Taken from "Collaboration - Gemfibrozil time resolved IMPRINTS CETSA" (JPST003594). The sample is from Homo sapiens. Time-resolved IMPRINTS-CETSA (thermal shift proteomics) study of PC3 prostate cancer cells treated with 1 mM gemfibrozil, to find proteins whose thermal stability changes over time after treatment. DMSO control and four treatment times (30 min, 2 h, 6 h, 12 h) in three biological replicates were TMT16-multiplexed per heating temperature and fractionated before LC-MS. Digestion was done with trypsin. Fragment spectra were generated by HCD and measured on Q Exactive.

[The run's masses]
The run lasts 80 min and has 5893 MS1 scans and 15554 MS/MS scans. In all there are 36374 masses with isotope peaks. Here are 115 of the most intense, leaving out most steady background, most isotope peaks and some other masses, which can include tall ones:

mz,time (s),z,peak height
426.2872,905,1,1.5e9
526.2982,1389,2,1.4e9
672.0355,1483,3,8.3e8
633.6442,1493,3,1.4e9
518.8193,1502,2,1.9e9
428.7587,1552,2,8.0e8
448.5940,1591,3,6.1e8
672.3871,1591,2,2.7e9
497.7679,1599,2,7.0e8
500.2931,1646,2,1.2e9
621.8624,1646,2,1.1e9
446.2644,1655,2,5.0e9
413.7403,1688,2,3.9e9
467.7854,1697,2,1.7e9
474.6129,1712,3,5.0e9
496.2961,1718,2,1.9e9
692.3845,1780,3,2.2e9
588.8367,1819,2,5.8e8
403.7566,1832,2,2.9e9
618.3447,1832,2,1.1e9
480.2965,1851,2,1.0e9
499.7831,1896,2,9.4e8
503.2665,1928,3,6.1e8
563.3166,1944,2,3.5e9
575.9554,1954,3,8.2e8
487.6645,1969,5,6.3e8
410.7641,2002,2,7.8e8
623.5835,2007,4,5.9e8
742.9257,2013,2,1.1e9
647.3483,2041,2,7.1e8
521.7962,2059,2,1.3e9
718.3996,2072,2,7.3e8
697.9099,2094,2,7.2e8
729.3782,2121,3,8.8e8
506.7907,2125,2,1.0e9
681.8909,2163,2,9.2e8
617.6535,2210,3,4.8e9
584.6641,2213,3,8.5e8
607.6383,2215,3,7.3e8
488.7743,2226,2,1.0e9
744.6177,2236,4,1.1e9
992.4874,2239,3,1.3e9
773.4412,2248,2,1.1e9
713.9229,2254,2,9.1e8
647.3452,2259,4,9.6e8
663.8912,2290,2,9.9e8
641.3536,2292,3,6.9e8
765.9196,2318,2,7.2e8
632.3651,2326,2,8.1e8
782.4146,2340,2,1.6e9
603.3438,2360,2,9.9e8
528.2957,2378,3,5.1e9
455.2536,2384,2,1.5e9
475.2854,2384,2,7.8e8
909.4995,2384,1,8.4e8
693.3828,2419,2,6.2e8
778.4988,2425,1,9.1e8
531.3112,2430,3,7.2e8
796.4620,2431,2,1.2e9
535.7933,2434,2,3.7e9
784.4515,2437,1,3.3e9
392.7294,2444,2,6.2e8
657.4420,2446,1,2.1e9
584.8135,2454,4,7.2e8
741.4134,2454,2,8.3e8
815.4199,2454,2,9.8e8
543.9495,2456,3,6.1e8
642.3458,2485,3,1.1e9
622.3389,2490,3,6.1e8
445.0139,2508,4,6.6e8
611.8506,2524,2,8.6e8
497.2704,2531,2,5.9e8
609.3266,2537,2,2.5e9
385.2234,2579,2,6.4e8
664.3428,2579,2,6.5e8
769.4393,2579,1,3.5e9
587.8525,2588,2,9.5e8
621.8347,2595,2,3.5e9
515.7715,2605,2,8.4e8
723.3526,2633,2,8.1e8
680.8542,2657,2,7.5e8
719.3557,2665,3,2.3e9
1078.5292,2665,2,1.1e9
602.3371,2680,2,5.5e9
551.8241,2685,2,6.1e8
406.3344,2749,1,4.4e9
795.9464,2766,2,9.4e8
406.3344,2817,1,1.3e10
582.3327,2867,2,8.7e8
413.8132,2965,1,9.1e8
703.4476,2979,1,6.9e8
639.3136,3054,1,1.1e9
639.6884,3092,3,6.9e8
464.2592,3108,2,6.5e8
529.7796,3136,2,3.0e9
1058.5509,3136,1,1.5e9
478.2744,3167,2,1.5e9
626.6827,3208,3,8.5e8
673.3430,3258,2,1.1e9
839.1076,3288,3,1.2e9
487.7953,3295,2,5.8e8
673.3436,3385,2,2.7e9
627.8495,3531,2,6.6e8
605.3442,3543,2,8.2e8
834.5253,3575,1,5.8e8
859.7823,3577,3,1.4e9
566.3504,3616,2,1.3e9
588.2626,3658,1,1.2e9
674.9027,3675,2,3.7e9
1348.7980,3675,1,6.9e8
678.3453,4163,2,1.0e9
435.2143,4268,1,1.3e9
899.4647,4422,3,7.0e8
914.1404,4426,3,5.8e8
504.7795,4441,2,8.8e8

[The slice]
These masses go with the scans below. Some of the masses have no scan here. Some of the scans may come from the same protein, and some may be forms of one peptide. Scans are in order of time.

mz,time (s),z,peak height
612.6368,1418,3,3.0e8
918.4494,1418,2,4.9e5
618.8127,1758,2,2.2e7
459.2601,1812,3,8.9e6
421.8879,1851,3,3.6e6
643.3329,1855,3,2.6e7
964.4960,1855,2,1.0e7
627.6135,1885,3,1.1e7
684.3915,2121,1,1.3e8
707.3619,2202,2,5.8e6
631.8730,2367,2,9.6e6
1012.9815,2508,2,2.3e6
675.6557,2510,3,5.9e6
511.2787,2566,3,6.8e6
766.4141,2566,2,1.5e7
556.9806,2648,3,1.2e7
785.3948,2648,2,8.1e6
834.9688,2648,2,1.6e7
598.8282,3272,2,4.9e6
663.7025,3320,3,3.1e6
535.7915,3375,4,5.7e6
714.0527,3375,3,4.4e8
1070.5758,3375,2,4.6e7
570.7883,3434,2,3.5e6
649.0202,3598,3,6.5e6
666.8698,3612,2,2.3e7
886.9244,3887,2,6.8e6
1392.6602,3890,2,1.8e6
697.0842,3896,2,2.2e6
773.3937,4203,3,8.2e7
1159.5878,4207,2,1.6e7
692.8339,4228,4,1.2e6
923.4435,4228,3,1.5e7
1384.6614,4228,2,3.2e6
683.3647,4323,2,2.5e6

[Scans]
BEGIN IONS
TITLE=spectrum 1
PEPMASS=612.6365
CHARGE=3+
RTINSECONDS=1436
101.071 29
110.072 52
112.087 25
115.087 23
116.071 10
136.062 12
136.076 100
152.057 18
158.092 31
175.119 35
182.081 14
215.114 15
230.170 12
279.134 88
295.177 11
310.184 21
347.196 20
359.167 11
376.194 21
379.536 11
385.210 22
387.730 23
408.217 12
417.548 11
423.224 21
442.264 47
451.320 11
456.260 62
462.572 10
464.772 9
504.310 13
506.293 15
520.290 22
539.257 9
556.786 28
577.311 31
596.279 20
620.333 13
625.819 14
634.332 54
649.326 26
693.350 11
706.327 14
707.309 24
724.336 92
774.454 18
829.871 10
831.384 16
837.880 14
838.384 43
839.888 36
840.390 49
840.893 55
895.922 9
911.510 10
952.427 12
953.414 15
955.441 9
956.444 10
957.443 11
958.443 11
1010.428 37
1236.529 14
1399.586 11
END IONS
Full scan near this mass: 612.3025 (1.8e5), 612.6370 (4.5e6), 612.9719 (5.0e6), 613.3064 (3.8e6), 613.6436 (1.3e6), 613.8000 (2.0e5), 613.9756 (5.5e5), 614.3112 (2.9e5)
Sequence: [TMTpro]-SYSR[Dimethyl]GGGDQGYGSGR (prob. 0.85); else anything else (prob. 0.15)
Peak labels: y1 +R at 175.119 | y4 +GSG at 376.194 | y5 +Y at 539.257 | y6 +G at 596.279 | y7 +Q at 724.336 | y10 +GGD at 953.414 | y11 +G at 1010.428 | b8 2+ at 556.786 | b10 2+ +QG at 649.326 | y1-NH3 at 158.092 | y2-NH3 at 215.114 | y4-NH3 at 359.167 | y7-H2O at 706.327 | y7-NH3 at 707.309 | Q immonium at 101.071 | R-NH3 immonium at 112.087 | Y immonium at 136.076

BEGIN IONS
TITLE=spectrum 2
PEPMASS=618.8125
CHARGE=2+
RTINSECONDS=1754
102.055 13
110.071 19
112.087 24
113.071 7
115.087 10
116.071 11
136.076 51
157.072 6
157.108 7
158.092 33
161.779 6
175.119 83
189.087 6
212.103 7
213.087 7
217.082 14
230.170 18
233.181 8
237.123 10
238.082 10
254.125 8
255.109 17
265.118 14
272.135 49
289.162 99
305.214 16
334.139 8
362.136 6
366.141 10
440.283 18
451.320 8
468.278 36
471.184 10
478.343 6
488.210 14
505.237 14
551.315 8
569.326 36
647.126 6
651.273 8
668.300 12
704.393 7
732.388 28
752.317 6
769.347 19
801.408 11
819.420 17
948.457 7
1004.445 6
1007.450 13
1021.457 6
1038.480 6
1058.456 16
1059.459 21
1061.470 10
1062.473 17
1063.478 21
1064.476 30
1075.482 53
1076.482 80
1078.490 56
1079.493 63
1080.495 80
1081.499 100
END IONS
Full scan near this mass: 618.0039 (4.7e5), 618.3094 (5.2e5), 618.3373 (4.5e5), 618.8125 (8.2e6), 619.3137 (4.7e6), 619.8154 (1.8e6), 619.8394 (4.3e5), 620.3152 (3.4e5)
Sequence: [TMTpro]-YTYSENR (prob. 0.99)
Peak labels: y1 +R at 175.119 | y2 +N at 289.162 | y4 +SE at 505.237 | y5 +Y at 668.300 | y6 +T at 769.347 | b1 +[TMTpro]-Y at 468.278 | b2 +T at 569.326 | b3 +Y at 732.388 | b4 +S at 819.420 | b5 +E at 948.457 | y1-H2O at 157.108 | y1-NH3 at 158.092 | y2-NH3 at 272.135 | y4-NH3 at 488.210 | y5-NH3 at 651.273 | y6-NH3 at 752.317 | b2-H2O at 551.315 | b4-H2O at 801.408 | a1 at 440.283 | a3 at 704.393 | E immonium at 102.055 | R-NH3 immonium at 112.087 | Y immonium at 136.076 | tag ion at 305.214

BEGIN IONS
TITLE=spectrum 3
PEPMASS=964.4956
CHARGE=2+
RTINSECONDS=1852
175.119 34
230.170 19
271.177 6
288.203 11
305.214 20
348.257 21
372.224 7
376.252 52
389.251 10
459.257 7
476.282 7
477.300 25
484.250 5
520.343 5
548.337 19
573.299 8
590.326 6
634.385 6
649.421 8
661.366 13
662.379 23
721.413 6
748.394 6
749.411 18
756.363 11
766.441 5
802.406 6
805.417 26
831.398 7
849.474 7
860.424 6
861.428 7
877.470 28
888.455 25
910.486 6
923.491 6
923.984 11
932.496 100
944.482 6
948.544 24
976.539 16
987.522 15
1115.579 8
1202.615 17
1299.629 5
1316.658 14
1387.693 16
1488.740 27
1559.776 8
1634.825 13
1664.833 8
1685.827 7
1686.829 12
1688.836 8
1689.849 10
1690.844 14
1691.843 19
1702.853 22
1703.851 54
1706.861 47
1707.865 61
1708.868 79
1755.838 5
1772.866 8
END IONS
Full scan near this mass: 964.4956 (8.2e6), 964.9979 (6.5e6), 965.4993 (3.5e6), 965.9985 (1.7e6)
Sequence: [TMTpro]-ATANSQVM[Oxidation]GSANSTLR (prob. 0.99)
Peak labels: y1 +R at 175.119 | y2 +L at 288.203 | y3 +T at 389.251 | y4 +S at 476.282 | y5 +N at 590.326 | y6 +A at 661.366 | y7 +S at 748.394 | y8 +G at 805.417 | b1 +[TMTpro]-A at 376.252 | b2 +T at 477.300 | b3 +A at 548.337 | b4 +N at 662.379 | b5 +S at 749.411 | b6 +Q at 877.470 | b7 +V at 976.539 | y2-NH3 at 271.177 | y3-NH3 at 372.224 | y4-NH3 at 459.257 | y5-NH3 at 573.299 | y9-CH4SO at 888.455 | y10-CH4SO at 987.522 | y11-CH4SO at 1115.579 | y12-CH4SO at 1202.615 | y13-CH4SO at 1316.658 | y14-CH4SO at 1387.693 | y15-CH4SO at 1488.740 | a1 at 348.257 | a3 at 520.343 | a4 at 634.385 | a5 at 721.413 | a6 at 849.474 | a7 at 948.544 | precursor-CH4SO 2+ at 932.496 | tag ion at 305.214

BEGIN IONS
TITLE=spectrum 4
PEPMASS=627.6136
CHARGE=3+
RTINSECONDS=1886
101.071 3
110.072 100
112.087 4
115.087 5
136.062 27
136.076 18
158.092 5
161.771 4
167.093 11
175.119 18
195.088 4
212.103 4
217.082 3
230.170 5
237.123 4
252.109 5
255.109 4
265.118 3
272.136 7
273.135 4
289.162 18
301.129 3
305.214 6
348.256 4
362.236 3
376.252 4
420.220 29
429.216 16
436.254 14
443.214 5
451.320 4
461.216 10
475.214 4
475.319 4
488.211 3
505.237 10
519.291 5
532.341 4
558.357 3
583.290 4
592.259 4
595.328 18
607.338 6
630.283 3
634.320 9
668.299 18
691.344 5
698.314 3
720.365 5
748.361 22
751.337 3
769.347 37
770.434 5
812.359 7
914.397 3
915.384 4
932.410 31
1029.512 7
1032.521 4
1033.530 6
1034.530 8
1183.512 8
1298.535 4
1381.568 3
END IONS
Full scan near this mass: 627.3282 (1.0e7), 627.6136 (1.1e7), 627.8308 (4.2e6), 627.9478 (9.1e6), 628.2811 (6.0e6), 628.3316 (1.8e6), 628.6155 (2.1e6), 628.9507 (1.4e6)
Relative to scan 2, the neutral mass is about 644.21 Da heavier. Shared peaks include scan 2's y1, y2, y4, y5 and y6.
Sequence: [TMTpro]-MM[Oxidation]N[Deamidated]GGHYTYSENR (prob. 0.98)
Peak labels: y1 +R at 175.119 | y2 +N at 289.162 | y4 +SE at 505.237 | y5 +Y at 668.299 | y6 +T at 769.347 | y7 +Y at 932.410 | y10 +GGH at 1183.512 | y10 2+ at 592.259 | y11 +N[Deamidated] at 1298.535 | b1 +[TMTpro]-M at 436.254 | b2 +M[Oxidation] at 583.290 | b3 +N[Deamidated] at 698.314 | b5 +GG at 812.359 | b6 2+ +H at 475.214 | y1-NH3 at 158.092 | y2-NH3 at 272.136 | y4-NH3 at 488.211 | y6-H2O at 751.337 | y7-H2O at 914.397 | y7-NH3 at 915.384 | y12-CH4SO at 1381.568 | b2-CH4SO at 519.291 | b3-CH4SO at 634.320 | b4-CH4SO at 691.344 | b5-CH4SO at 748.361 | GH-CO internal at 167.093 | GH internal at 195.088 | SE internal at 217.082 | YT-CO internal at 237.123 | GGH internal at 252.109 | YT internal at 265.118 | HY-CO internal at 273.135 | HY internal at 301.129 | H immonium at 110.072 | R-NH3 immonium at 112.087 | Y immonium at 136.076 | tag ion at 305.214

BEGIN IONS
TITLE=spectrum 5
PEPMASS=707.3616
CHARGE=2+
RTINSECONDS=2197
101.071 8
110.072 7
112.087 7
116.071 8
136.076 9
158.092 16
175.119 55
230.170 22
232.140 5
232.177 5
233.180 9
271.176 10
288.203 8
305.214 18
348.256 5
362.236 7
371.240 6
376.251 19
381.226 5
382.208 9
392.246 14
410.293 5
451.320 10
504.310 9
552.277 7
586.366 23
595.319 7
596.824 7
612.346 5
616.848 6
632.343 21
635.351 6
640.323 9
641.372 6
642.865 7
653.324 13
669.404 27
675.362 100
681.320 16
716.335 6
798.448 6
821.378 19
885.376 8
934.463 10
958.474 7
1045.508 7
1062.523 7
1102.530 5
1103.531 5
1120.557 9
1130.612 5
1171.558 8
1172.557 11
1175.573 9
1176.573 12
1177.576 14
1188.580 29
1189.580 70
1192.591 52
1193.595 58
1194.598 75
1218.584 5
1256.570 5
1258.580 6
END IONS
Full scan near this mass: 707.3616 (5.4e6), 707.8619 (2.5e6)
Sequence: [TMTpro]-SC[Carbamidomethyl]EM[Oxidation]GLQLR (prob. 0.99)
Peak labels: y1 +R at 175.119 | y2 +L at 288.203 | y5 +GLQ at 586.366 | b1 +[TMTpro]-S at 392.246 | b2 +C[Carbamidomethyl] at 552.277 | b3 +E at 681.320 | b5 +M[Oxidation]G at 885.376 | y1-NH3 at 158.092 | y2-NH3 at 271.176 | y6-CH4SO at 669.404 | y7-CH4SO at 798.448 | y8-CH4SO at 958.474 | b5-CH4SO at 821.378 | b6-CH4SO at 934.463 | b7-CH4SO at 1062.523 | a3 at 653.324 | precursor-CH4SO 2+ at 675.362 | Q immonium at 101.071 | R-NH3 immonium at 112.087 | tag ion at 305.214

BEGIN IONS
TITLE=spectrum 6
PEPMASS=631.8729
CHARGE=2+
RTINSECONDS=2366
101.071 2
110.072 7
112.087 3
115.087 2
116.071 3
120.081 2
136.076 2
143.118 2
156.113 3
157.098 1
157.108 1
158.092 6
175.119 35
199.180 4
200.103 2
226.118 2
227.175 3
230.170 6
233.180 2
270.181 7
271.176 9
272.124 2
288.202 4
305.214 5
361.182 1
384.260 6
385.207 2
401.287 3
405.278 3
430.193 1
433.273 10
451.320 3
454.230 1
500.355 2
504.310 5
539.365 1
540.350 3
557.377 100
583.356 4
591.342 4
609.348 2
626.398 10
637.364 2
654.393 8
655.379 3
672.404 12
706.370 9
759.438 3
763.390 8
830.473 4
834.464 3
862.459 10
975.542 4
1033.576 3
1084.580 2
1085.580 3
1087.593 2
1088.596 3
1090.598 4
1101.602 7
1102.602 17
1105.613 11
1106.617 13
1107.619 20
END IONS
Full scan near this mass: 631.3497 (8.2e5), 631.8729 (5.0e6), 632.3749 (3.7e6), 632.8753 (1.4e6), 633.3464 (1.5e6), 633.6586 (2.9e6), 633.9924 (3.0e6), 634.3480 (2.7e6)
Sequence: [TMTpro]-QASN[Deamidated]GVLIR (prob. 0.99)
Peak labels: y1 +R at 175.119 | y2 +I at 288.202 | y3 +L at 401.287 | y4 +V at 500.355 | y5 +G at 557.377 | y6 +N[Deamidated] at 672.404 | y7 +S at 759.438 | y8 +A at 830.473 | b1 +[TMTpro]-Q at 433.273 | b2 +A at 504.310 | b3 +S at 591.342 | b4 +N[Deamidated] at 706.370 | b5 +G at 763.390 | b6 +V at 862.459 | b7 +L at 975.542 | y1-H2O at 157.108 | y1-NH3 at 158.092 | y2-NH3 at 271.176 | y3-NH3 at 384.260 | y5-NH3 at 540.350 | y6-NH3 at 655.379 | a1 at 405.278 | a6 at 834.464 | GV internal at 157.098 | LI-CO internal at 199.180 | LI internal at 227.175 | GVL internal at 270.181 | N[Deamidated]GV internal at 272.124 | N[Deamidated]GVL internal at 385.207 | Q immonium at 101.071 | R-NH3 immonium at 112.087 | tag ion at 305.214

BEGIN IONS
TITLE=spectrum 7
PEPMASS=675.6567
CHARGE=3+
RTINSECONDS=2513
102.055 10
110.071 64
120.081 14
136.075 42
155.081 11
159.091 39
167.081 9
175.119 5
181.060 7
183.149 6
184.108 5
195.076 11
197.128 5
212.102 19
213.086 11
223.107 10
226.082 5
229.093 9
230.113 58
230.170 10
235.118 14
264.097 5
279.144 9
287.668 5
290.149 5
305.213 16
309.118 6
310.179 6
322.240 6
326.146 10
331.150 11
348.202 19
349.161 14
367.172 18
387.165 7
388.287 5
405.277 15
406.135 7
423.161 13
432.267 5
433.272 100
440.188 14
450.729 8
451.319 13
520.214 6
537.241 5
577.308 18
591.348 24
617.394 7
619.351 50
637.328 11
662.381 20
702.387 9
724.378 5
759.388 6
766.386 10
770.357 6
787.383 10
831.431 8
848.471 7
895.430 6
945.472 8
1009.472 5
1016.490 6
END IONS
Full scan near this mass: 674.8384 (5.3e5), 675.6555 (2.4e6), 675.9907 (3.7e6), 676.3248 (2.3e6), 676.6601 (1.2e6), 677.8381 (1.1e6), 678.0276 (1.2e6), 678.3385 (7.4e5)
Sequence: [TMTpro]-QWM[Oxidation]ENPNNNPIHPN (prob. 0.99)
Peak labels: y2 +PN at 230.113 | y3 +H at 367.172 | y5 +PI at 577.308 | y9 at 1016.490 | b1 +[TMTpro]-Q at 433.272 | b2 +W at 619.351 | b3 +M[Oxidation] at 766.386 | b4 +E at 895.430 | b5 +N at 1009.472 | y2-H2O at 212.102 | y2-NH3 at 213.086 | y3-H2O at 349.161 | b3-CH4SO at 702.387 | b4-CH4SO at 831.431 | b5-CH4SO at 945.472 | a1 at 405.277 | NN internal at 229.093 | HP internal at 235.118 | NPN internal at 326.146 | PIH internal at 348.202 | NPNN internal at 440.188 | PNNNP internal at 537.241 | E immonium at 102.055 | H immonium at 110.071 | W immonium at 159.091 | tag ion at 305.213

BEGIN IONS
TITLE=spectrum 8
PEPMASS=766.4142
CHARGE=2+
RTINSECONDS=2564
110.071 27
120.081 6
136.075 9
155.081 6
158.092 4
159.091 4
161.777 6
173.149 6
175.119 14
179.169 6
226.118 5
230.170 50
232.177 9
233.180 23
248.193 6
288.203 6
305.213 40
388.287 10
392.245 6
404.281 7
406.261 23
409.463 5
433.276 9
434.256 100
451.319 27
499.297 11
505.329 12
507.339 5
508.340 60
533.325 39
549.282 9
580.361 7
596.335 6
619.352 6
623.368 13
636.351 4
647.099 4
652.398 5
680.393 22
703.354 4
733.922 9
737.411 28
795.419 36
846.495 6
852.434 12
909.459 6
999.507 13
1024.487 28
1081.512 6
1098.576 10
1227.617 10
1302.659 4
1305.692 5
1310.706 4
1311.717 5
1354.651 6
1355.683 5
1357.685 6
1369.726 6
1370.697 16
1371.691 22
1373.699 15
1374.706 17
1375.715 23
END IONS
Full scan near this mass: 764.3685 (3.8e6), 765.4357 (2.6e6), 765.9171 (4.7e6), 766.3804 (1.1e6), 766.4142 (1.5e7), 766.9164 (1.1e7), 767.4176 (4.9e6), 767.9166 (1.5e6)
Sequence: [TMTpro]-EVFDNDGK[TMTpro] (prob. 0.99)
Peak labels: y1 +K[TMTpro] at 451.319 | y2 +G at 508.340 | y3 +D at 623.368 | y4 +N at 737.411 | y5 +D at 852.434 | y6 +F at 999.507 | y7 +V at 1098.576 | b1 +[TMTpro]-E at 434.256 | b2 +V at 533.325 | b3 +F at 680.393 | b4 +D at 795.419 | b5 +N at 909.459 | b6 +D at 1024.487 | b7 +G at 1081.512 | a1 at 406.261 | a2 at 505.329 | a3 at 652.398 | F immonium at 120.081 | tag ion at 305.213

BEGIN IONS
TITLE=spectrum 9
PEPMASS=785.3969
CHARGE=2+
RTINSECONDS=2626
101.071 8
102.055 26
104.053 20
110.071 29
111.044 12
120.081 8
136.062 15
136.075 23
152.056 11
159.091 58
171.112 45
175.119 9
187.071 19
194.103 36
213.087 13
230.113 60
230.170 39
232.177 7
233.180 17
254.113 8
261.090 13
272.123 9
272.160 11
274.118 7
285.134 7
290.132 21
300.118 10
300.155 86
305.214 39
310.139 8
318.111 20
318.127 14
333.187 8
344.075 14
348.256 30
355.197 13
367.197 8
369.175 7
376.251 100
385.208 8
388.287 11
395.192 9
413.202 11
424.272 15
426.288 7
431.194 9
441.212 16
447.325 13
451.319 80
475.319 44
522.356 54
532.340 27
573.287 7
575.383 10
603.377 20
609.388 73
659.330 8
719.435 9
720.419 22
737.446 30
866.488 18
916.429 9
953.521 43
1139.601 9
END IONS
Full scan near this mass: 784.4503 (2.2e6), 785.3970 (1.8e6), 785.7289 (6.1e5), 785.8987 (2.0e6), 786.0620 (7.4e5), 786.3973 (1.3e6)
Sequence: LGEMWSEQSAK[TMTpro] (prob. 0.99)
Peak labels: y1 +K[TMTpro] at 451.319 | y2 +A at 522.356 | y3 +S at 609.388 | y4 +Q at 737.446 | y5 +E at 866.488 | y6 +S at 953.521 | y7 +W at 1139.601 | b2 +LG at 171.112 | b3 +E at 300.155 | b4 +M at 431.194 | y4-H2O at 719.435 | y4-NH3 at 720.419 | a3 at 272.160 | GEM internal at 318.111 | Q immonium at 101.071 | E immonium at 102.055 | M immonium at 104.053 | W immonium at 159.091 | tag ion at 305.214

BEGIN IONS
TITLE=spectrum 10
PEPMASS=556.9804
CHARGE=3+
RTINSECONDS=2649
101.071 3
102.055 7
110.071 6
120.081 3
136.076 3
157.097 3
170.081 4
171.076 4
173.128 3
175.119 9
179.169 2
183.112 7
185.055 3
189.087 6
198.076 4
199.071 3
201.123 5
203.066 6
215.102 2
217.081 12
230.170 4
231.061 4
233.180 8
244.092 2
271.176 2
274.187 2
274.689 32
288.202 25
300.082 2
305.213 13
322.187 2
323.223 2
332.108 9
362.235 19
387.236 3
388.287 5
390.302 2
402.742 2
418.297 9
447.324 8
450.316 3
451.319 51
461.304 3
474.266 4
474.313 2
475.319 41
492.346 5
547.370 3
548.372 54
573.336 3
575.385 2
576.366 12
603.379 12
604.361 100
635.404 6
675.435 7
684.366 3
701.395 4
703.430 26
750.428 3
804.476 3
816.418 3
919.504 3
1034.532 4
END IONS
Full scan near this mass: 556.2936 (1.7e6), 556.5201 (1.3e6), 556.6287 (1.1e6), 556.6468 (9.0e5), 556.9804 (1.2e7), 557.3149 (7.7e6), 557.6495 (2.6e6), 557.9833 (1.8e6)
Sequence: [TMTpro]-GLEVTDDSPK[TMTpro] (prob. 0.99)
Peak labels: y1 +K[TMTpro] at 451.319 | y2 +P at 548.372 | y2 2+ at 274.689 | y3 +S at 635.404 | y4 +D at 750.428 | b1 +[TMTpro]-G at 362.235 | b2 +L at 475.319 | b3 +E at 604.361 | b4 +V at 703.430 | b5 +T at 804.476 | b6 +D at 919.504 | b7 +D at 1034.532 | a2 at 447.324 | a3 at 576.366 | a4 at 675.435 | VT-CO internal at 173.128 | VT-H2O internal at 183.112 | DS-H2O internal at 185.055 | TD-CO internal at 189.087 | TD-H2O internal at 199.071 | VT internal at 201.123 | DS internal at 203.066 | TD internal at 217.081 | DD internal at 231.061 | TDD internal at 332.108 | E immonium at 102.055 | tag ion at 305.213

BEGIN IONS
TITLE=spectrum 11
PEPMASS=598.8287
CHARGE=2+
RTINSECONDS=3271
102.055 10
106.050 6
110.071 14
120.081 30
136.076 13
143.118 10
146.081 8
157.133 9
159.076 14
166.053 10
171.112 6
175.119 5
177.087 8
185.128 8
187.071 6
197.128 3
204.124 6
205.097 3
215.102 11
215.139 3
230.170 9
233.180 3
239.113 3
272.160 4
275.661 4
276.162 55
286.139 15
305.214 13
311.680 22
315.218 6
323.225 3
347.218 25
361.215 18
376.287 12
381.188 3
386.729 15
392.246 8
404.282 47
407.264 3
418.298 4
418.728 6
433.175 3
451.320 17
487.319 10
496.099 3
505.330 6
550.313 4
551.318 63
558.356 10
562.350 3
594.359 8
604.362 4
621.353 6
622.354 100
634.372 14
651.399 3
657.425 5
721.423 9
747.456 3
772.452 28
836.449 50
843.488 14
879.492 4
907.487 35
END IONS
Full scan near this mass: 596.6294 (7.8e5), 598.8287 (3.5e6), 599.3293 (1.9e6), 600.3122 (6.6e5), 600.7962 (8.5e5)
Sequence: [TMTpro]-VM[Oxidation]AVDALAS (prob. 0.99)
Peak labels: y1 +S at 106.050 | y2 +A at 177.087 | b1 +[TMTpro]-V at 404.282 | b2 +M[Oxidation] at 551.318 | b3 +A at 622.354 | b4 +V at 721.423 | b5 +D at 836.449 | b6 +A at 907.487 | y2-H2O at 159.076 | y3-H2O at 272.160 | b2-CH4SO at 487.319 | b3-CH4SO at 558.356 | b4-CH4SO at 657.425 | b5-CH4SO at 772.452 | b6-CH4SO at 843.488 | a1 at 376.287 | a3 at 594.359 | a6 at 879.492 | AV-CO internal at 143.118 | AL-CO internal at 157.133 | AV internal at 171.112 | AL internal at 185.128 | DA internal at 187.071 | VD internal at 215.102 | AVD internal at 286.139 | M[Oxidation]AVD internal at 433.175 | tag ion at 305.214

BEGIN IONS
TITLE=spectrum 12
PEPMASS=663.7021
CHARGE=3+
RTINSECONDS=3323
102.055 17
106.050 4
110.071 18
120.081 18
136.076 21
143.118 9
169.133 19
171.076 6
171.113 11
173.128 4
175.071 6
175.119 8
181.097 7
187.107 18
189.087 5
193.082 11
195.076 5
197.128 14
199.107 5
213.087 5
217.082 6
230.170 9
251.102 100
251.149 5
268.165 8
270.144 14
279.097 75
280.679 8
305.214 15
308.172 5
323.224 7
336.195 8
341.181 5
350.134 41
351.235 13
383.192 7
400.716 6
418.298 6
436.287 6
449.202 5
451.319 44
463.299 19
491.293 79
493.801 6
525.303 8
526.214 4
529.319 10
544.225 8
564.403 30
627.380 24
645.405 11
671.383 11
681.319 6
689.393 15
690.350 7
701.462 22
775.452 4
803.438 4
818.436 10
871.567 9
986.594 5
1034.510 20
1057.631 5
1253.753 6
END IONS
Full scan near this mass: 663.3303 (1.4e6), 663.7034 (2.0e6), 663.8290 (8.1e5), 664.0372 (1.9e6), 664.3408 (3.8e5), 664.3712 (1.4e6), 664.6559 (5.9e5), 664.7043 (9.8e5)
Sequence: DYAVSTVPVADGLHLK[TMTpro] (prob. 0.99)
Peak labels: y1 +K[TMTpro] at 451.319 | y2 +L at 564.403 | y3 +H at 701.462 | y3 2+ at 351.235 | y5 +GL at 871.567 | y5 2+ at 436.287 | y6 +D at 986.594 | y6 2+ at 493.801 | y7 +A at 1057.631 | y7 2+ at 529.319 | y9 +PV at 1253.753 | y9 2+ at 627.380 | b2 +DY at 279.097 | b3 +A at 350.134 | b4 +V at 449.202 | a2 at 251.102 | AV-CO internal at 143.118 | VP-CO internal at 169.133 | ST-H2O internal at 171.076 | AV internal at 171.113 | VS internal at 187.107 | ST internal at 189.087 | VP internal at 197.128 | LH internal at 251.149 | PVA internal at 268.165 | GLH internal at 308.172 | PVAD internal at 383.192 | H immonium at 110.071 | Y immonium at 136.076 | tag ion at 305.214

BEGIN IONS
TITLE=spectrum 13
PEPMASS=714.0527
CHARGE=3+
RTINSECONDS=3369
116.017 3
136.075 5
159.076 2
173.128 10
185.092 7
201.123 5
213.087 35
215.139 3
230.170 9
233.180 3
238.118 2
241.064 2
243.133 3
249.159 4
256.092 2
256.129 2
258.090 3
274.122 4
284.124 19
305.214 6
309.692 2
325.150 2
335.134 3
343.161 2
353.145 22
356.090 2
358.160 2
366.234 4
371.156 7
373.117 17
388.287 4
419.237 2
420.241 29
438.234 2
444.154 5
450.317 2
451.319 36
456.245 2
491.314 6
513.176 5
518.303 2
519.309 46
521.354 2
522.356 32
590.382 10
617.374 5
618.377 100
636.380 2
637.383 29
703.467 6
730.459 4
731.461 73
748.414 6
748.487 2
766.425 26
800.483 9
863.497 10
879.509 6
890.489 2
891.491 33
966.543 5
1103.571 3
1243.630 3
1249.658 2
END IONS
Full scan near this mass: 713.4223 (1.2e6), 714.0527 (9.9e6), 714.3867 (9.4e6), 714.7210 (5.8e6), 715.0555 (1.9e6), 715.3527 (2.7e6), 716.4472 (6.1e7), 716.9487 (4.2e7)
Sequence: [TMTpro]-DVVIC[Carbamidomethyl]PDASLEDAK[TMTpro] (prob. 0.99)
Peak labels: y1 +K[TMTpro] at 451.319 | y2 +A at 522.356 | y3 +D at 637.383 | y4 +E at 766.425 | y5 +L at 879.509 | y6 +S at 966.543 | y9 +PDA at 1249.658 | b1 +[TMTpro]-D at 420.241 | b2 +V at 519.309 | b3 +V at 618.377 | b4 +I at 731.461 | b5 +C[Carbamidomethyl] at 891.491 | b7 +PD at 1103.571 | y4-H2O at 748.414 | b9-H2O at 1243.630 | a2 at 491.314 | a3 at 590.382 | a4 at 703.467 | a5 at 863.497 | AS internal at 159.076 | SL-CO internal at 173.128 | PD-CO internal at 185.092 | SL internal at 201.123 | PD internal at 213.087 | LE-CO internal at 215.139 | LE internal at 243.133 | C[Carbamidomethyl]P internal at 258.090 | IC[Carbamidomethyl] internal at 274.122 | PDA internal at 284.124 | LED internal at 358.160 | PDAS internal at 371.156 | C[Carbamidomethyl]PD internal at 373.117 | C[Carbamidomethyl]PDA internal at 444.154 | tag ion at 305.214

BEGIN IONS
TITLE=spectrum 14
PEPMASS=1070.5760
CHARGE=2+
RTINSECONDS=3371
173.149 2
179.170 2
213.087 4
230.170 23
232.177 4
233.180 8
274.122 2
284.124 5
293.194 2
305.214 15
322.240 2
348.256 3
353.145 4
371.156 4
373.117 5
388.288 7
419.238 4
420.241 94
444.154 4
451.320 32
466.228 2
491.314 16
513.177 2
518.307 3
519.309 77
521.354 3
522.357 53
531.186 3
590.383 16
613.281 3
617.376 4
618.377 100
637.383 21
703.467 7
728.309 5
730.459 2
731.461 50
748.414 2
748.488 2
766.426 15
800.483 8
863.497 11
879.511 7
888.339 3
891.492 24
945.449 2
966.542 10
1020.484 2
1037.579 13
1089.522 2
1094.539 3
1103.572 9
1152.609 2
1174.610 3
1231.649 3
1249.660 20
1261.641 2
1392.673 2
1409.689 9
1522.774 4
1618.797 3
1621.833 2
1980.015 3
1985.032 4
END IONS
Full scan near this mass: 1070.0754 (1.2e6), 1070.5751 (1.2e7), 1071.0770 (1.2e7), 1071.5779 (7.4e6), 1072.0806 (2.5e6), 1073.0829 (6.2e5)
The same neutral mass as scan 13, at another charge and at about the same time. Shared peaks include that scan's b7, y1, y2, y3, y4, y5, y6 and y9.
Sequence: [TMTpro]-DVVIC[Carbamidomethyl]PDASLEDAK[TMTpro] (prob. 0.99)
Peak labels: y1 +K[TMTpro] at 451.320 | y2 +A at 522.357 | y3 +D at 637.383 | y4 +E at 766.426 | y5 +L at 879.511 | y6 +S at 966.542 | y7 +A at 1037.579 | y8 +D at 1152.609 | y9 +P at 1249.660 | y10 +C[Carbamidomethyl] at 1409.689 | y11 +I at 1522.774 | y12 +V at 1621.833 | b1 +[TMTpro]-D at 420.241 | b2 +V at 519.309 | b3 +V at 618.377 | b4 +I at 731.461 | b5 +C[Carbamidomethyl] at 891.492 | b7 +PD at 1103.572 | b8 +A at 1174.610 | b9 +S at 1261.641 | b12 +LED at 1618.797 | y4-H2O at 748.414 | y9-H2O at 1231.649 | y10-NH3 at 1392.673 | a2 at 491.314 | a3 at 590.383 | a4 at 703.467 | a5 at 863.497 | PD internal at 213.087 | IC[Carbamidomethyl] internal at 274.122 | PDA internal at 284.124 | PDAS internal at 371.156 | C[Carbamidomethyl]PD internal at 373.117 | C[Carbamidomethyl]PDA internal at 444.154 | PDASLE internal at 613.281 | tag ion at 305.214

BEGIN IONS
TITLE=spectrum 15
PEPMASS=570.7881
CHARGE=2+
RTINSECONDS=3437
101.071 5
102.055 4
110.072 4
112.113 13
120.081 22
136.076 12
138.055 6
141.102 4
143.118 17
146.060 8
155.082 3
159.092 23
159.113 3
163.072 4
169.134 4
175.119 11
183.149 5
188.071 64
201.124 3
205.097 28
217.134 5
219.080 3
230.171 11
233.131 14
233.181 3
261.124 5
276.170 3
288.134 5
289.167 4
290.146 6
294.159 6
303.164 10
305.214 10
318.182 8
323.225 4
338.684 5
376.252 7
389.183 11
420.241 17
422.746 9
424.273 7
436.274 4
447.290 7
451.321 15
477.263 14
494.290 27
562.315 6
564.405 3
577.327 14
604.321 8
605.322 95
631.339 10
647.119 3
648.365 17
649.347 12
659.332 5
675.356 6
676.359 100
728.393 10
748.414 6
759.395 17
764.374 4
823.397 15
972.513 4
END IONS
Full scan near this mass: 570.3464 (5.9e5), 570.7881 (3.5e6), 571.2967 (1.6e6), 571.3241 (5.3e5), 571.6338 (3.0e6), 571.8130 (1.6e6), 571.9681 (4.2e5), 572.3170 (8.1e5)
Sequence: [TMTpro]-DGQAM[Oxidation]LW (prob. 0.99)
Peak labels: y1 +W at 205.097 | y2 +L at 318.182 | b1 +[TMTpro]-D at 420.241 | b2 +G at 477.263 | b3 +Q at 605.322 | b4 +A at 676.359 | b5 +M[Oxidation] at 823.397 | b4-NH3 at 659.332 | b5-CH4SO at 759.395 | a3 at 577.327 | a4 at 648.365 | Q immonium at 101.071 | W immonium at 159.092 | tag ion at 305.214

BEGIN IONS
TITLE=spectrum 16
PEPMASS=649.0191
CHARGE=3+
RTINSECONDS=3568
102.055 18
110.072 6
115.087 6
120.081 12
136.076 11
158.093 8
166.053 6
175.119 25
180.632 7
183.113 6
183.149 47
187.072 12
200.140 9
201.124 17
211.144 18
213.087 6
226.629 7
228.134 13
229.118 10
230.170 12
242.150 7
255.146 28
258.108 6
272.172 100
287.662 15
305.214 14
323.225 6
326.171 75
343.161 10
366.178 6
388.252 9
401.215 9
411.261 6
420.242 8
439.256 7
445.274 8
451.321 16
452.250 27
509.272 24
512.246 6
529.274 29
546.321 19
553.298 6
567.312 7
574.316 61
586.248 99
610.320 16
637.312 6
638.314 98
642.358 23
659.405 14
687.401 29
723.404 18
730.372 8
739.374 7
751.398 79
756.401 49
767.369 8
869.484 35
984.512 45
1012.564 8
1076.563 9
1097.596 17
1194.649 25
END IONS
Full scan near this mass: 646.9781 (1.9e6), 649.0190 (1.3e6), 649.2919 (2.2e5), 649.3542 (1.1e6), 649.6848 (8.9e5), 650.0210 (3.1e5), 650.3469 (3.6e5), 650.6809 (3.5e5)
Sequence: [TMTpro]-M[Oxidation]GELPLDINIQEPR (prob. 0.99)
Peak labels: y1 +R at 175.119 | y2 +P at 272.172 | y3 +E at 401.215 | y4 +Q at 529.274 | y5 +I at 642.358 | y6 +N at 756.401 | y7 +I at 869.484 | y8 +D at 984.512 | y9 +L at 1097.596 | y10 +P at 1194.649 | b1 +[TMTpro]-M[Oxidation] at 452.250 | b2 +G at 509.272 | b3 +E at 638.314 | b4 +L at 751.398 | b7 +PLD at 1076.563 | y1-NH3 at 158.093 | y2-NH3 at 255.146 | y4-NH3 at 512.246 | y6-NH3 at 739.374 | b2-CH4SO at 445.274 | b3-CH4SO at 574.316 | b4-CH4SO at 687.401 | b7-CH4SO at 1012.564 | a3 at 610.320 | a4 at 723.404 | LP-CO internal at 183.149 | GE internal at 187.072 | IN-CO internal at 200.140 | LD-CO internal at 201.124 | LP internal at 211.144 | IN internal at 228.134 | LD internal at 229.118 | IQ internal at 242.150 | QE internal at 258.108 | PLD internal at 326.171 | DIN internal at 343.161 | LPLD internal at 439.256 | PLDIN internal at 553.298 | E immonium at 102.055 | tag ion at 305.214

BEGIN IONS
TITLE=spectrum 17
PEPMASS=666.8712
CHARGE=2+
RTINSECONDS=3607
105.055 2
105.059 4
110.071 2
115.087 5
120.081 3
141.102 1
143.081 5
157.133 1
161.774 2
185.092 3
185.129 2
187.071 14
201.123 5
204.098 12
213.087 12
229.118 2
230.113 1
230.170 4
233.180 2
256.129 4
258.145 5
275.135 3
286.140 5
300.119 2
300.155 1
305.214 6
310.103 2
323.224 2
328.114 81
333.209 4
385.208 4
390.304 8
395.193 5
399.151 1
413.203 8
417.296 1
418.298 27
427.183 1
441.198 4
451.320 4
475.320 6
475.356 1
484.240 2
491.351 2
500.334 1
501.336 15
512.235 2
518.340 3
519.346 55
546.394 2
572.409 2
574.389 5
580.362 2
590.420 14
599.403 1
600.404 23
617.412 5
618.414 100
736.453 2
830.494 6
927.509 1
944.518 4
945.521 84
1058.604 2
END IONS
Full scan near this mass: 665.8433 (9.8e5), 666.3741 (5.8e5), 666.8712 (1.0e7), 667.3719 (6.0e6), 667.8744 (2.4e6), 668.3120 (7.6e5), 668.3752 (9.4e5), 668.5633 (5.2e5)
Sequence: [TMTpro]-LTVPDDIAAN (prob. 0.99)
Peak labels: y2 +AN at 204.098 | y3 +A at 275.135 | b1 +[TMTpro]-L at 418.298 | b2 +T at 519.346 | b3 +V at 618.414 | b5 +PD at 830.494 | b6 +D at 945.521 | b7 +I at 1058.604 | y2-NH3 at 187.071 | b2-H2O at 501.336 | b3-H2O at 600.404 | b6-H2O at 927.509 | a1 at 390.304 | a2 at 491.351 | a3 at 590.420 | AA-CO internal at 115.087 | AA internal at 143.081 | IA-CO internal at 157.133 | PD-CO internal at 185.092 | IA internal at 185.129 | TV internal at 201.123 | PD internal at 213.087 | DI internal at 229.118 | DIA internal at 300.155 | PDD internal at 328.114 | TVPD internal at 413.203 | VPDD internal at 427.183 | PDDI internal at 441.198 | PDDIA internal at 512.235 | tag ion at 305.214

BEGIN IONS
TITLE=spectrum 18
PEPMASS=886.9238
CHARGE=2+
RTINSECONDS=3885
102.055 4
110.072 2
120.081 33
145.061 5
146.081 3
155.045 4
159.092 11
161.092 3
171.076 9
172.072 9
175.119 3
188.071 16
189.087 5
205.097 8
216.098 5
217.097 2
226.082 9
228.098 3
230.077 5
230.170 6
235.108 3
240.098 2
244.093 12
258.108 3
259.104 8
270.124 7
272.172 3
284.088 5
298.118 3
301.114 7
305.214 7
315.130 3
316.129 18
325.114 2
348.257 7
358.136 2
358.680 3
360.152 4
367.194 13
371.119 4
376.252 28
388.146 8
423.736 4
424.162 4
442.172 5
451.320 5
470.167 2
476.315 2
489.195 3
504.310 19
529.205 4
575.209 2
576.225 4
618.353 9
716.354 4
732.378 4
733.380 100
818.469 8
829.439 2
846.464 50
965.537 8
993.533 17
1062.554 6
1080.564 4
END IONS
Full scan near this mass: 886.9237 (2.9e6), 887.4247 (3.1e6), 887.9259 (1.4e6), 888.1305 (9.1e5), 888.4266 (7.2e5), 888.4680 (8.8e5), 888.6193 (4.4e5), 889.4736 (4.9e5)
Sequence: [TMTpro]-AQNDLFSTSGNEW (prob. 0.99)
Peak labels: y1 +W at 205.097 | b1 +[TMTpro]-A at 376.252 | b2 +Q at 504.310 | b3 +N at 618.353 | b4 +D at 733.380 | b5 +L at 846.464 | b6 +F at 993.533 | b7 +S at 1080.564 | y2-H2O at 316.129 | y5-NH3 at 575.209 | b4-NH3 at 716.354 | b5-NH3 at 829.439 | b7-H2O at 1062.554 | a1 at 348.257 | a2 at 476.315 | a5 at 818.469 | a6 at 965.537 | SG internal at 145.061 | ST-CO internal at 161.092 | ST-H2O internal at 171.076 | GN internal at 172.072 | ST internal at 189.087 | NE-CO internal at 216.098 | FS-H2O internal at 217.097 | NE-H2O internal at 226.082 | ND internal at 230.077 | FS internal at 235.108 | NE internal at 244.093 | SGN internal at 259.104 | GNE internal at 301.114 | QND internal at 358.136 | TSGN internal at 360.152 | SGNE internal at 388.146 | E immonium at 102.055 | F immonium at 120.081 | W immonium at 159.092 | tag ion at 305.214

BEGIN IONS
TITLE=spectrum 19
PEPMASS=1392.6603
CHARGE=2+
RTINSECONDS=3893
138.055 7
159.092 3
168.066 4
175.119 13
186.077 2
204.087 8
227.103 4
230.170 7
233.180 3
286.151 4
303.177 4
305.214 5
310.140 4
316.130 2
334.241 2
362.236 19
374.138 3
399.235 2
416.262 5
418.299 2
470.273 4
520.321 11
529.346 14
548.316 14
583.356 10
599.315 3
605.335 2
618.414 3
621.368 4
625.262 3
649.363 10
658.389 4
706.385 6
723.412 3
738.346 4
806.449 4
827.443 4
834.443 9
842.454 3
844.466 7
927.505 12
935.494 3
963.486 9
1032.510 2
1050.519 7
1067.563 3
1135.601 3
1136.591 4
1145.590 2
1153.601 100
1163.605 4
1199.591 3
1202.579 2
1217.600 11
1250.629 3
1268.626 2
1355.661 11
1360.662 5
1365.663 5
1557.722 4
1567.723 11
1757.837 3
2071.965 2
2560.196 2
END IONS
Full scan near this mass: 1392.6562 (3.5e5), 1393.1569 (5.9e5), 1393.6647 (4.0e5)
Sequence: [TMTpro]-GWTGQESLSDSDPEM[Oxidation]WELLQR (prob. 0.99)
Peak labels: y1 +R at 175.119 | y2 +Q at 303.177 | y3 +L at 416.262 | y4 +L at 529.346 | y5 +E at 658.389 | y6 +W at 844.466 | y9 +PEM[Oxidation] at 1217.600 | b1 +[TMTpro]-G at 362.236 | b2 +W at 548.316 | b3 +T at 649.363 | b4 +G at 706.385 | b5 +Q at 834.443 | b6 +E at 963.486 | b7 +S at 1050.519 | b8 +L at 1163.605 | b9 +S at 1250.629 | b10 +D at 1365.663 | b12 +SD at 1567.723 | y2-NH3 at 286.151 | y3-NH3 at 399.235 | y6-NH3 at 827.443 | y7-CH4SO at 927.505 | y9-CH4SO at 1153.601 | y9-H2O at 1199.591 | y10-CH4SO at 1268.626 | y11-CH4SO at 1355.661 | y13-CH4SO at 1557.722 | y15-CH4SO at 1757.837 | y18-CH4SO at 2071.965 | b7-H2O at 1032.510 | b8-H2O at 1145.590 | a1 at 334.241 | a2 at 520.321 | a3 at 621.368 | a5 at 806.449 | a6 at 935.494 | a8 at 1135.601 | precursor-CH4SO 2+ at 1360.662 | PE internal at 227.103 | WE internal at 316.130 | PEM[Oxidation] internal at 374.138 | W immonium at 159.092 | tag ion at 305.214

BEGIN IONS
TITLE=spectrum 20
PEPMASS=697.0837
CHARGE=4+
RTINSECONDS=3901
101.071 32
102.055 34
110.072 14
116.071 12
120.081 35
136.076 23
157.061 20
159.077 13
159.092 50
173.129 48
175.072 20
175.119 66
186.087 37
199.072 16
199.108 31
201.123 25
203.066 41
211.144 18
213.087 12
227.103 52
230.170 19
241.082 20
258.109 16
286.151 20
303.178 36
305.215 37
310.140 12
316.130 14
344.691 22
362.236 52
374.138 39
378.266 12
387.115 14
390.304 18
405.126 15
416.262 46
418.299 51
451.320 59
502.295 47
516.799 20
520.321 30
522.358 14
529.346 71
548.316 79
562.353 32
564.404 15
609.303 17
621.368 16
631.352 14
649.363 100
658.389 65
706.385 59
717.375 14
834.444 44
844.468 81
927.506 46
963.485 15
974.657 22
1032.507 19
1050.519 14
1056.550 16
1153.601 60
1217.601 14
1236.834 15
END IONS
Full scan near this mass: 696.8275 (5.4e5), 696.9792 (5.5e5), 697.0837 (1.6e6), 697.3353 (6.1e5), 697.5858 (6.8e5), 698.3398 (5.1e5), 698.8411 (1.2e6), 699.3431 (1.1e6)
Sequence: [TMTpro]-GWTGQESLSDSDPEM[Oxidation]WELLQR with an M+1 precursor (prob. 0.98)
Peak labels: y1 +R at 175.119 | y2 +Q at 303.178 | y3 +L at 416.262 | y4 +L at 529.346 | y5 +E at 658.389 | y6 +W at 844.468 | y9 +PEM[Oxidation] at 1217.601 | y9 2+ at 609.303 | b1 +[TMTpro]-G at 362.236 | b2 +W at 548.316 | b3 +T at 649.363 | b4 +G at 706.385 | b5 +Q at 834.444 | b6 +E at 963.485 | b7 +S at 1050.519 | y2-NH3 at 286.151 | y7-CH4SO at 927.506 | y8-CH4SO at 1056.550 | y9-CH4SO at 1153.601 | b3-H2O at 631.352 | b7-H2O at 1032.507 | a2 at 520.321 | a3 at 621.368 | TG internal at 159.077 | SL-CO internal at 173.129 | SD-CO internal at 175.072 | GQ internal at 186.087 | PE-CO internal at 199.108 | SL internal at 201.123 | SD internal at 203.066 | DP internal at 213.087 | PE internal at 227.103 | QE internal at 258.109 | WE internal at 316.130 | PEM[Oxidation] internal at 374.138 | SDSD internal at 405.126 | Q immonium at 101.071 | E immonium at 102.055 | W immonium at 159.092 | tag ion at 305.215

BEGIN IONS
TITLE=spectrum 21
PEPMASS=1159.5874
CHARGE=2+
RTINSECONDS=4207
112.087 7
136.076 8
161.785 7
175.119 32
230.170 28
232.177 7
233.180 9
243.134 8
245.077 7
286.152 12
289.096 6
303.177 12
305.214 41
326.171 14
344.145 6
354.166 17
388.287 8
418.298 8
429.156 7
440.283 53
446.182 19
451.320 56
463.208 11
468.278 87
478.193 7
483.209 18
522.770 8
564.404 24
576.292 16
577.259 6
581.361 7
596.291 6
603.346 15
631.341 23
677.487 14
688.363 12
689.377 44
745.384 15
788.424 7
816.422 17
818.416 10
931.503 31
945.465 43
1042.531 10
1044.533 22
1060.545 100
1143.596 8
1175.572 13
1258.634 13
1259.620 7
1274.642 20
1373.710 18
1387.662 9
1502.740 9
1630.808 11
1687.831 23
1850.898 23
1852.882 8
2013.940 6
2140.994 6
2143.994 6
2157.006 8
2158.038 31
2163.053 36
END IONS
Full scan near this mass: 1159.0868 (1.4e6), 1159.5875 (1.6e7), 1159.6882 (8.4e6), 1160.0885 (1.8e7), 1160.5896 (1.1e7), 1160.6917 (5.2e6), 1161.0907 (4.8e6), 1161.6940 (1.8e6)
Sequence: [TMTpro]-YYGGAEVVDEIELLC[Carbamidomethyl]QR (prob. 0.99)
Peak labels: y1 +R at 175.119 | y2 +Q at 303.177 | y3 +C[Carbamidomethyl] at 463.208 | y4 +L at 576.292 | y5 +L at 689.377 | y6 +E at 818.416 | y7 +I at 931.503 | y8 +E at 1060.545 | y9 +D at 1175.572 | y10 +V at 1274.642 | y11 +V at 1373.710 | y12 +E at 1502.740 | y14 +GA at 1630.808 | y15 +G at 1687.831 | y16 +Y at 1850.898 | b1 +[TMTpro]-Y at 468.278 | b2 +Y at 631.341 | b3 +G at 688.363 | b4 +G at 745.384 | b5 +A at 816.422 | b6 +E at 945.465 | b7 +V at 1044.533 | b8 +V at 1143.596 | b9 +D at 1258.634 | b10 +E at 1387.662 | y2-NH3 at 286.152 | y3-NH3 at 446.182 | y8-H2O at 1042.531 | a1 at 440.283 | a2 at 603.346 | a5 at 788.424 | EI internal at 243.134 | DE internal at 245.077 | C[Carbamidomethyl]Q internal at 289.096 | VDE internal at 344.145 | R-NH3 immonium at 112.087 | Y immonium at 136.076 | tag ion at 305.214

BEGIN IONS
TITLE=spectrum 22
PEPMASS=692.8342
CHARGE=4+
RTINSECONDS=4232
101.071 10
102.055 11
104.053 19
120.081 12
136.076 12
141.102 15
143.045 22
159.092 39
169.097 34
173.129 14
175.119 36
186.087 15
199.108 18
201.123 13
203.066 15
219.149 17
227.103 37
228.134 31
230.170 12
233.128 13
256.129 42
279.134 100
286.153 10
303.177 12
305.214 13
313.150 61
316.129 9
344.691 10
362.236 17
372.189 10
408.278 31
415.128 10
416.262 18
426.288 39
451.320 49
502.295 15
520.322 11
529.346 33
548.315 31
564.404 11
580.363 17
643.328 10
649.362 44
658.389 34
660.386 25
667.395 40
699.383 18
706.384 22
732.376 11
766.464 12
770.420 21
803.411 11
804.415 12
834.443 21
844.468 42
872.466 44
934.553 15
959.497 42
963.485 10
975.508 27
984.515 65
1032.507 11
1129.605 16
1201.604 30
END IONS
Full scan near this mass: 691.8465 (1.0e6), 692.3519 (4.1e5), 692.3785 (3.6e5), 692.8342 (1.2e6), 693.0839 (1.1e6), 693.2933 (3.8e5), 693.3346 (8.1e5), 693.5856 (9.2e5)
Compared with scan 19, this peptide measures about 16.00 Da lighter. Recurring here: scan 19's b5, b6, y1, y2, y3, y4, y5 and y6. Shifted by that mass: scan 19's y9 to 1201.604.
Sequence: [TMTpro]-GWTGQESLSDSDPEMWELLQR (prob. 0.99)
Peak labels: y1 +R at 175.119 | y2 +Q at 303.177 | y3 +L at 416.262 | y4 +L at 529.346 | y5 +E at 658.389 | y6 +W at 844.468 | y7 +M at 975.508 | y9 +PE at 1201.604 | b1 +[TMTpro]-G at 362.236 | b2 +W at 548.315 | b3 +T at 649.362 | b4 +G at 706.384 | b5 +Q at 834.443 | b6 +E at 963.485 | y2-NH3 at 286.153 | b7-H2O at 1032.507 | a2 at 520.322 | Q immonium at 101.071 | E immonium at 102.055 | M immonium at 104.053 | W immonium at 159.092 | tag ion at 305.214

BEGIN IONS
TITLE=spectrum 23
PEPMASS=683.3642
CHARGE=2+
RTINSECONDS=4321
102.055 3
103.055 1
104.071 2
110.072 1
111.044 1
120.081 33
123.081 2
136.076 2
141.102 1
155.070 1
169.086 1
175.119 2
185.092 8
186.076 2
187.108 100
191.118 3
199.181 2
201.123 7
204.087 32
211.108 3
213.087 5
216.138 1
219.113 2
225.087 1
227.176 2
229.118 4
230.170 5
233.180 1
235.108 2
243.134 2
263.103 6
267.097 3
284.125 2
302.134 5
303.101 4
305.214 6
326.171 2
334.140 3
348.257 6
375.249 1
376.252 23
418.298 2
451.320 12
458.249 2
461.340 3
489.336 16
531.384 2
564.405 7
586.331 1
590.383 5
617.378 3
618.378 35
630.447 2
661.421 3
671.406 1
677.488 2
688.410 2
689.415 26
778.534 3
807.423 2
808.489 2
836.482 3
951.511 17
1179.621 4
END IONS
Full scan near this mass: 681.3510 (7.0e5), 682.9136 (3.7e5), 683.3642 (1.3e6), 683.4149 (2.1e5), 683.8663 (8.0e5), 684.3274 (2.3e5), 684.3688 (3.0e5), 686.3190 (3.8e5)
Sequence: [TMTpro]-ALEAFDLDPA (prob. 0.99)
Peak labels: y2 +PA at 187.108 | y3 +D at 302.134 | b1 +[TMTpro]-A at 376.252 | b2 +L at 489.336 | b3 +E at 618.378 | b4 +A at 689.415 | b5 +F at 836.482 | b6 +D at 951.511 | b8 +LD at 1179.621 | y3-H2O at 284.125 | b4-H2O at 671.406 | a1 at 348.257 | a2 at 461.340 | a3 at 590.383 | a4 at 661.421 | a5 at 808.489 | DP-CO internal at 185.092 | AF-CO internal at 191.118 | DL-CO internal at 201.123 | DP internal at 213.087 | AF internal at 219.113 | DL internal at 229.118 | FD-CO internal at 235.108 | LE internal at 243.134 | FD internal at 263.103 | LDP internal at 326.171 | AFD internal at 334.140 | E immonium at 102.055 | F immonium at 120.081 | tag ion at 305.214

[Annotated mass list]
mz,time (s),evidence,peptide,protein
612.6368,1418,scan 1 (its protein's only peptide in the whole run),[TMTpro]-SYSR[Dimethyl]GGGDQGYGSGR,RBM3 (rests on one peptide)
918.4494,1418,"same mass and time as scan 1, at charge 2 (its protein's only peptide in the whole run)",[TMTpro]-SYSR[Dimethyl]GGGDQGYGSGR,RBM3 (rests on one peptide)
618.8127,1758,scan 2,[TMTpro]-YTYSENR,PARK7
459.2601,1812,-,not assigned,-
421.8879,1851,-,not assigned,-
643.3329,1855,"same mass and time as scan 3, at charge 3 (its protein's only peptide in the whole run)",[TMTpro]-ATANSQVM[Oxidation]GSANSTLR,GPRC5C (rests on one peptide)
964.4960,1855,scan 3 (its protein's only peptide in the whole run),[TMTpro]-ATANSQVM[Oxidation]GSANSTLR,GPRC5C (rests on one peptide)
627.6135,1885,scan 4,[TMTpro]-MM[Oxidation]N[Deamidated]GGHYTYSENR,PARK7
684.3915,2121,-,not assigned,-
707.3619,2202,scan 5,[TMTpro]-SC[Carbamidomethyl]EM[Oxidation]GLQLR,EXOSC4
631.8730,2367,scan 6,[TMTpro]-QASN[Deamidated]GVLIR,ANPEP
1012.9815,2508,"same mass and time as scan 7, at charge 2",[TMTpro]-QWM[Oxidation]ENPNNNPIHPN,ANPEP
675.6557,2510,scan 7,[TMTpro]-QWM[Oxidation]ENPNNNPIHPN,ANPEP
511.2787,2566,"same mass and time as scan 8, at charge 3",[TMTpro]-EVFDNDGK[TMTpro],PPP3CA
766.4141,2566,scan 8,[TMTpro]-EVFDNDGK[TMTpro],PPP3CA
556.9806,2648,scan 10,[TMTpro]-GLEVTDDSPK[TMTpro],AARS1
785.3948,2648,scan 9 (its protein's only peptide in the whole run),LGEMWSEQSAK[TMTpro],HMGB2 (rests on one peptide)
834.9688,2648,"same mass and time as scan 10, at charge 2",[TMTpro]-GLEVTDDSPK[TMTpro],AARS1
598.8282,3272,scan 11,[TMTpro]-VM[Oxidation]AVDALAS,ANPEP
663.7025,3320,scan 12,DYAVSTVPVADGLHLK[TMTpro],DDAH1
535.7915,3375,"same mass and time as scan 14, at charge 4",[TMTpro]-DVVIC[Carbamidomethyl]PDASLEDAK[TMTpro],PARK7
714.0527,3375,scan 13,[TMTpro]-DVVIC[Carbamidomethyl]PDASLEDAK[TMTpro],PARK7
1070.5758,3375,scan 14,[TMTpro]-DVVIC[Carbamidomethyl]PDASLEDAK[TMTpro],PARK7
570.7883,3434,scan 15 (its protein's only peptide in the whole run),[TMTpro]-DGQAM[Oxidation]LW,RACK1 (rests on one peptide)
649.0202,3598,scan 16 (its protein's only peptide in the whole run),[TMTpro]-M[Oxidation]GELPLDINIQEPR,SFXN3 (rests on one peptide)
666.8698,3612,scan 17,[TMTpro]-LTVPDDIAAN,DDAH1
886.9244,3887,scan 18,[TMTpro]-AQNDLFSTSGNEW,ANPEP
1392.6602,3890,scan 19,[TMTpro]-GWTGQESLSDSDPEM[Oxidation]WELLQR,SHMT2
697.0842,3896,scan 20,[TMTpro]-GWTGQESLSDSDPEM[Oxidation]WELLQR with an M+1 precursor,SHMT2
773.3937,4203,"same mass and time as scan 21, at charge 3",[TMTpro]-YYGGAEVVDEIELLC[Carbamidomethyl]QR,SHMT2
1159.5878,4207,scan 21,[TMTpro]-YYGGAEVVDEIELLC[Carbamidomethyl]QR,SHMT2
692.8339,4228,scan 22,[TMTpro]-GWTGQESLSDSDPEMWELLQR,SHMT2
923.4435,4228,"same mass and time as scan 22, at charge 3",[TMTpro]-GWTGQESLSDSDPEMWELLQR,SHMT2
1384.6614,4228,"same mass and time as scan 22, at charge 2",[TMTpro]-GWTGQESLSDSDPEMWELLQR,SHMT2
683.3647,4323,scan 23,[TMTpro]-ALEAFDLDPA,SHMT2

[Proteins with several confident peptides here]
- Scans 2, 4, 13 and 14: 3 peptides of Parkinson disease protein 7 (PARK7, Q99497). These scans cover residues 49-62 and 133-145 of its 189 residues.
- Scans 6, 7, 11 and 18: 4 peptides of Aminopeptidase N (ANPEP, P15144). These scans cover residues 293-301, 443-451, 607-619 and 778-791 of its 967 residues.
- Scans 12 and 17: 2 peptides of N(G),N(G)-dimethylarginine dimethylaminohydrolase 1 (DDAH1, O94760). These scans cover residues 160-175 and 212-221 of its 285 residues.
- Scans 19, 20, 21, 22 and 23: 3 peptides of Serine hydroxymethyltransferase, mitochondrial (SHMT2, P34897). These scans cover residues 42-62, 105-121 and 123-132 of its 504 residues.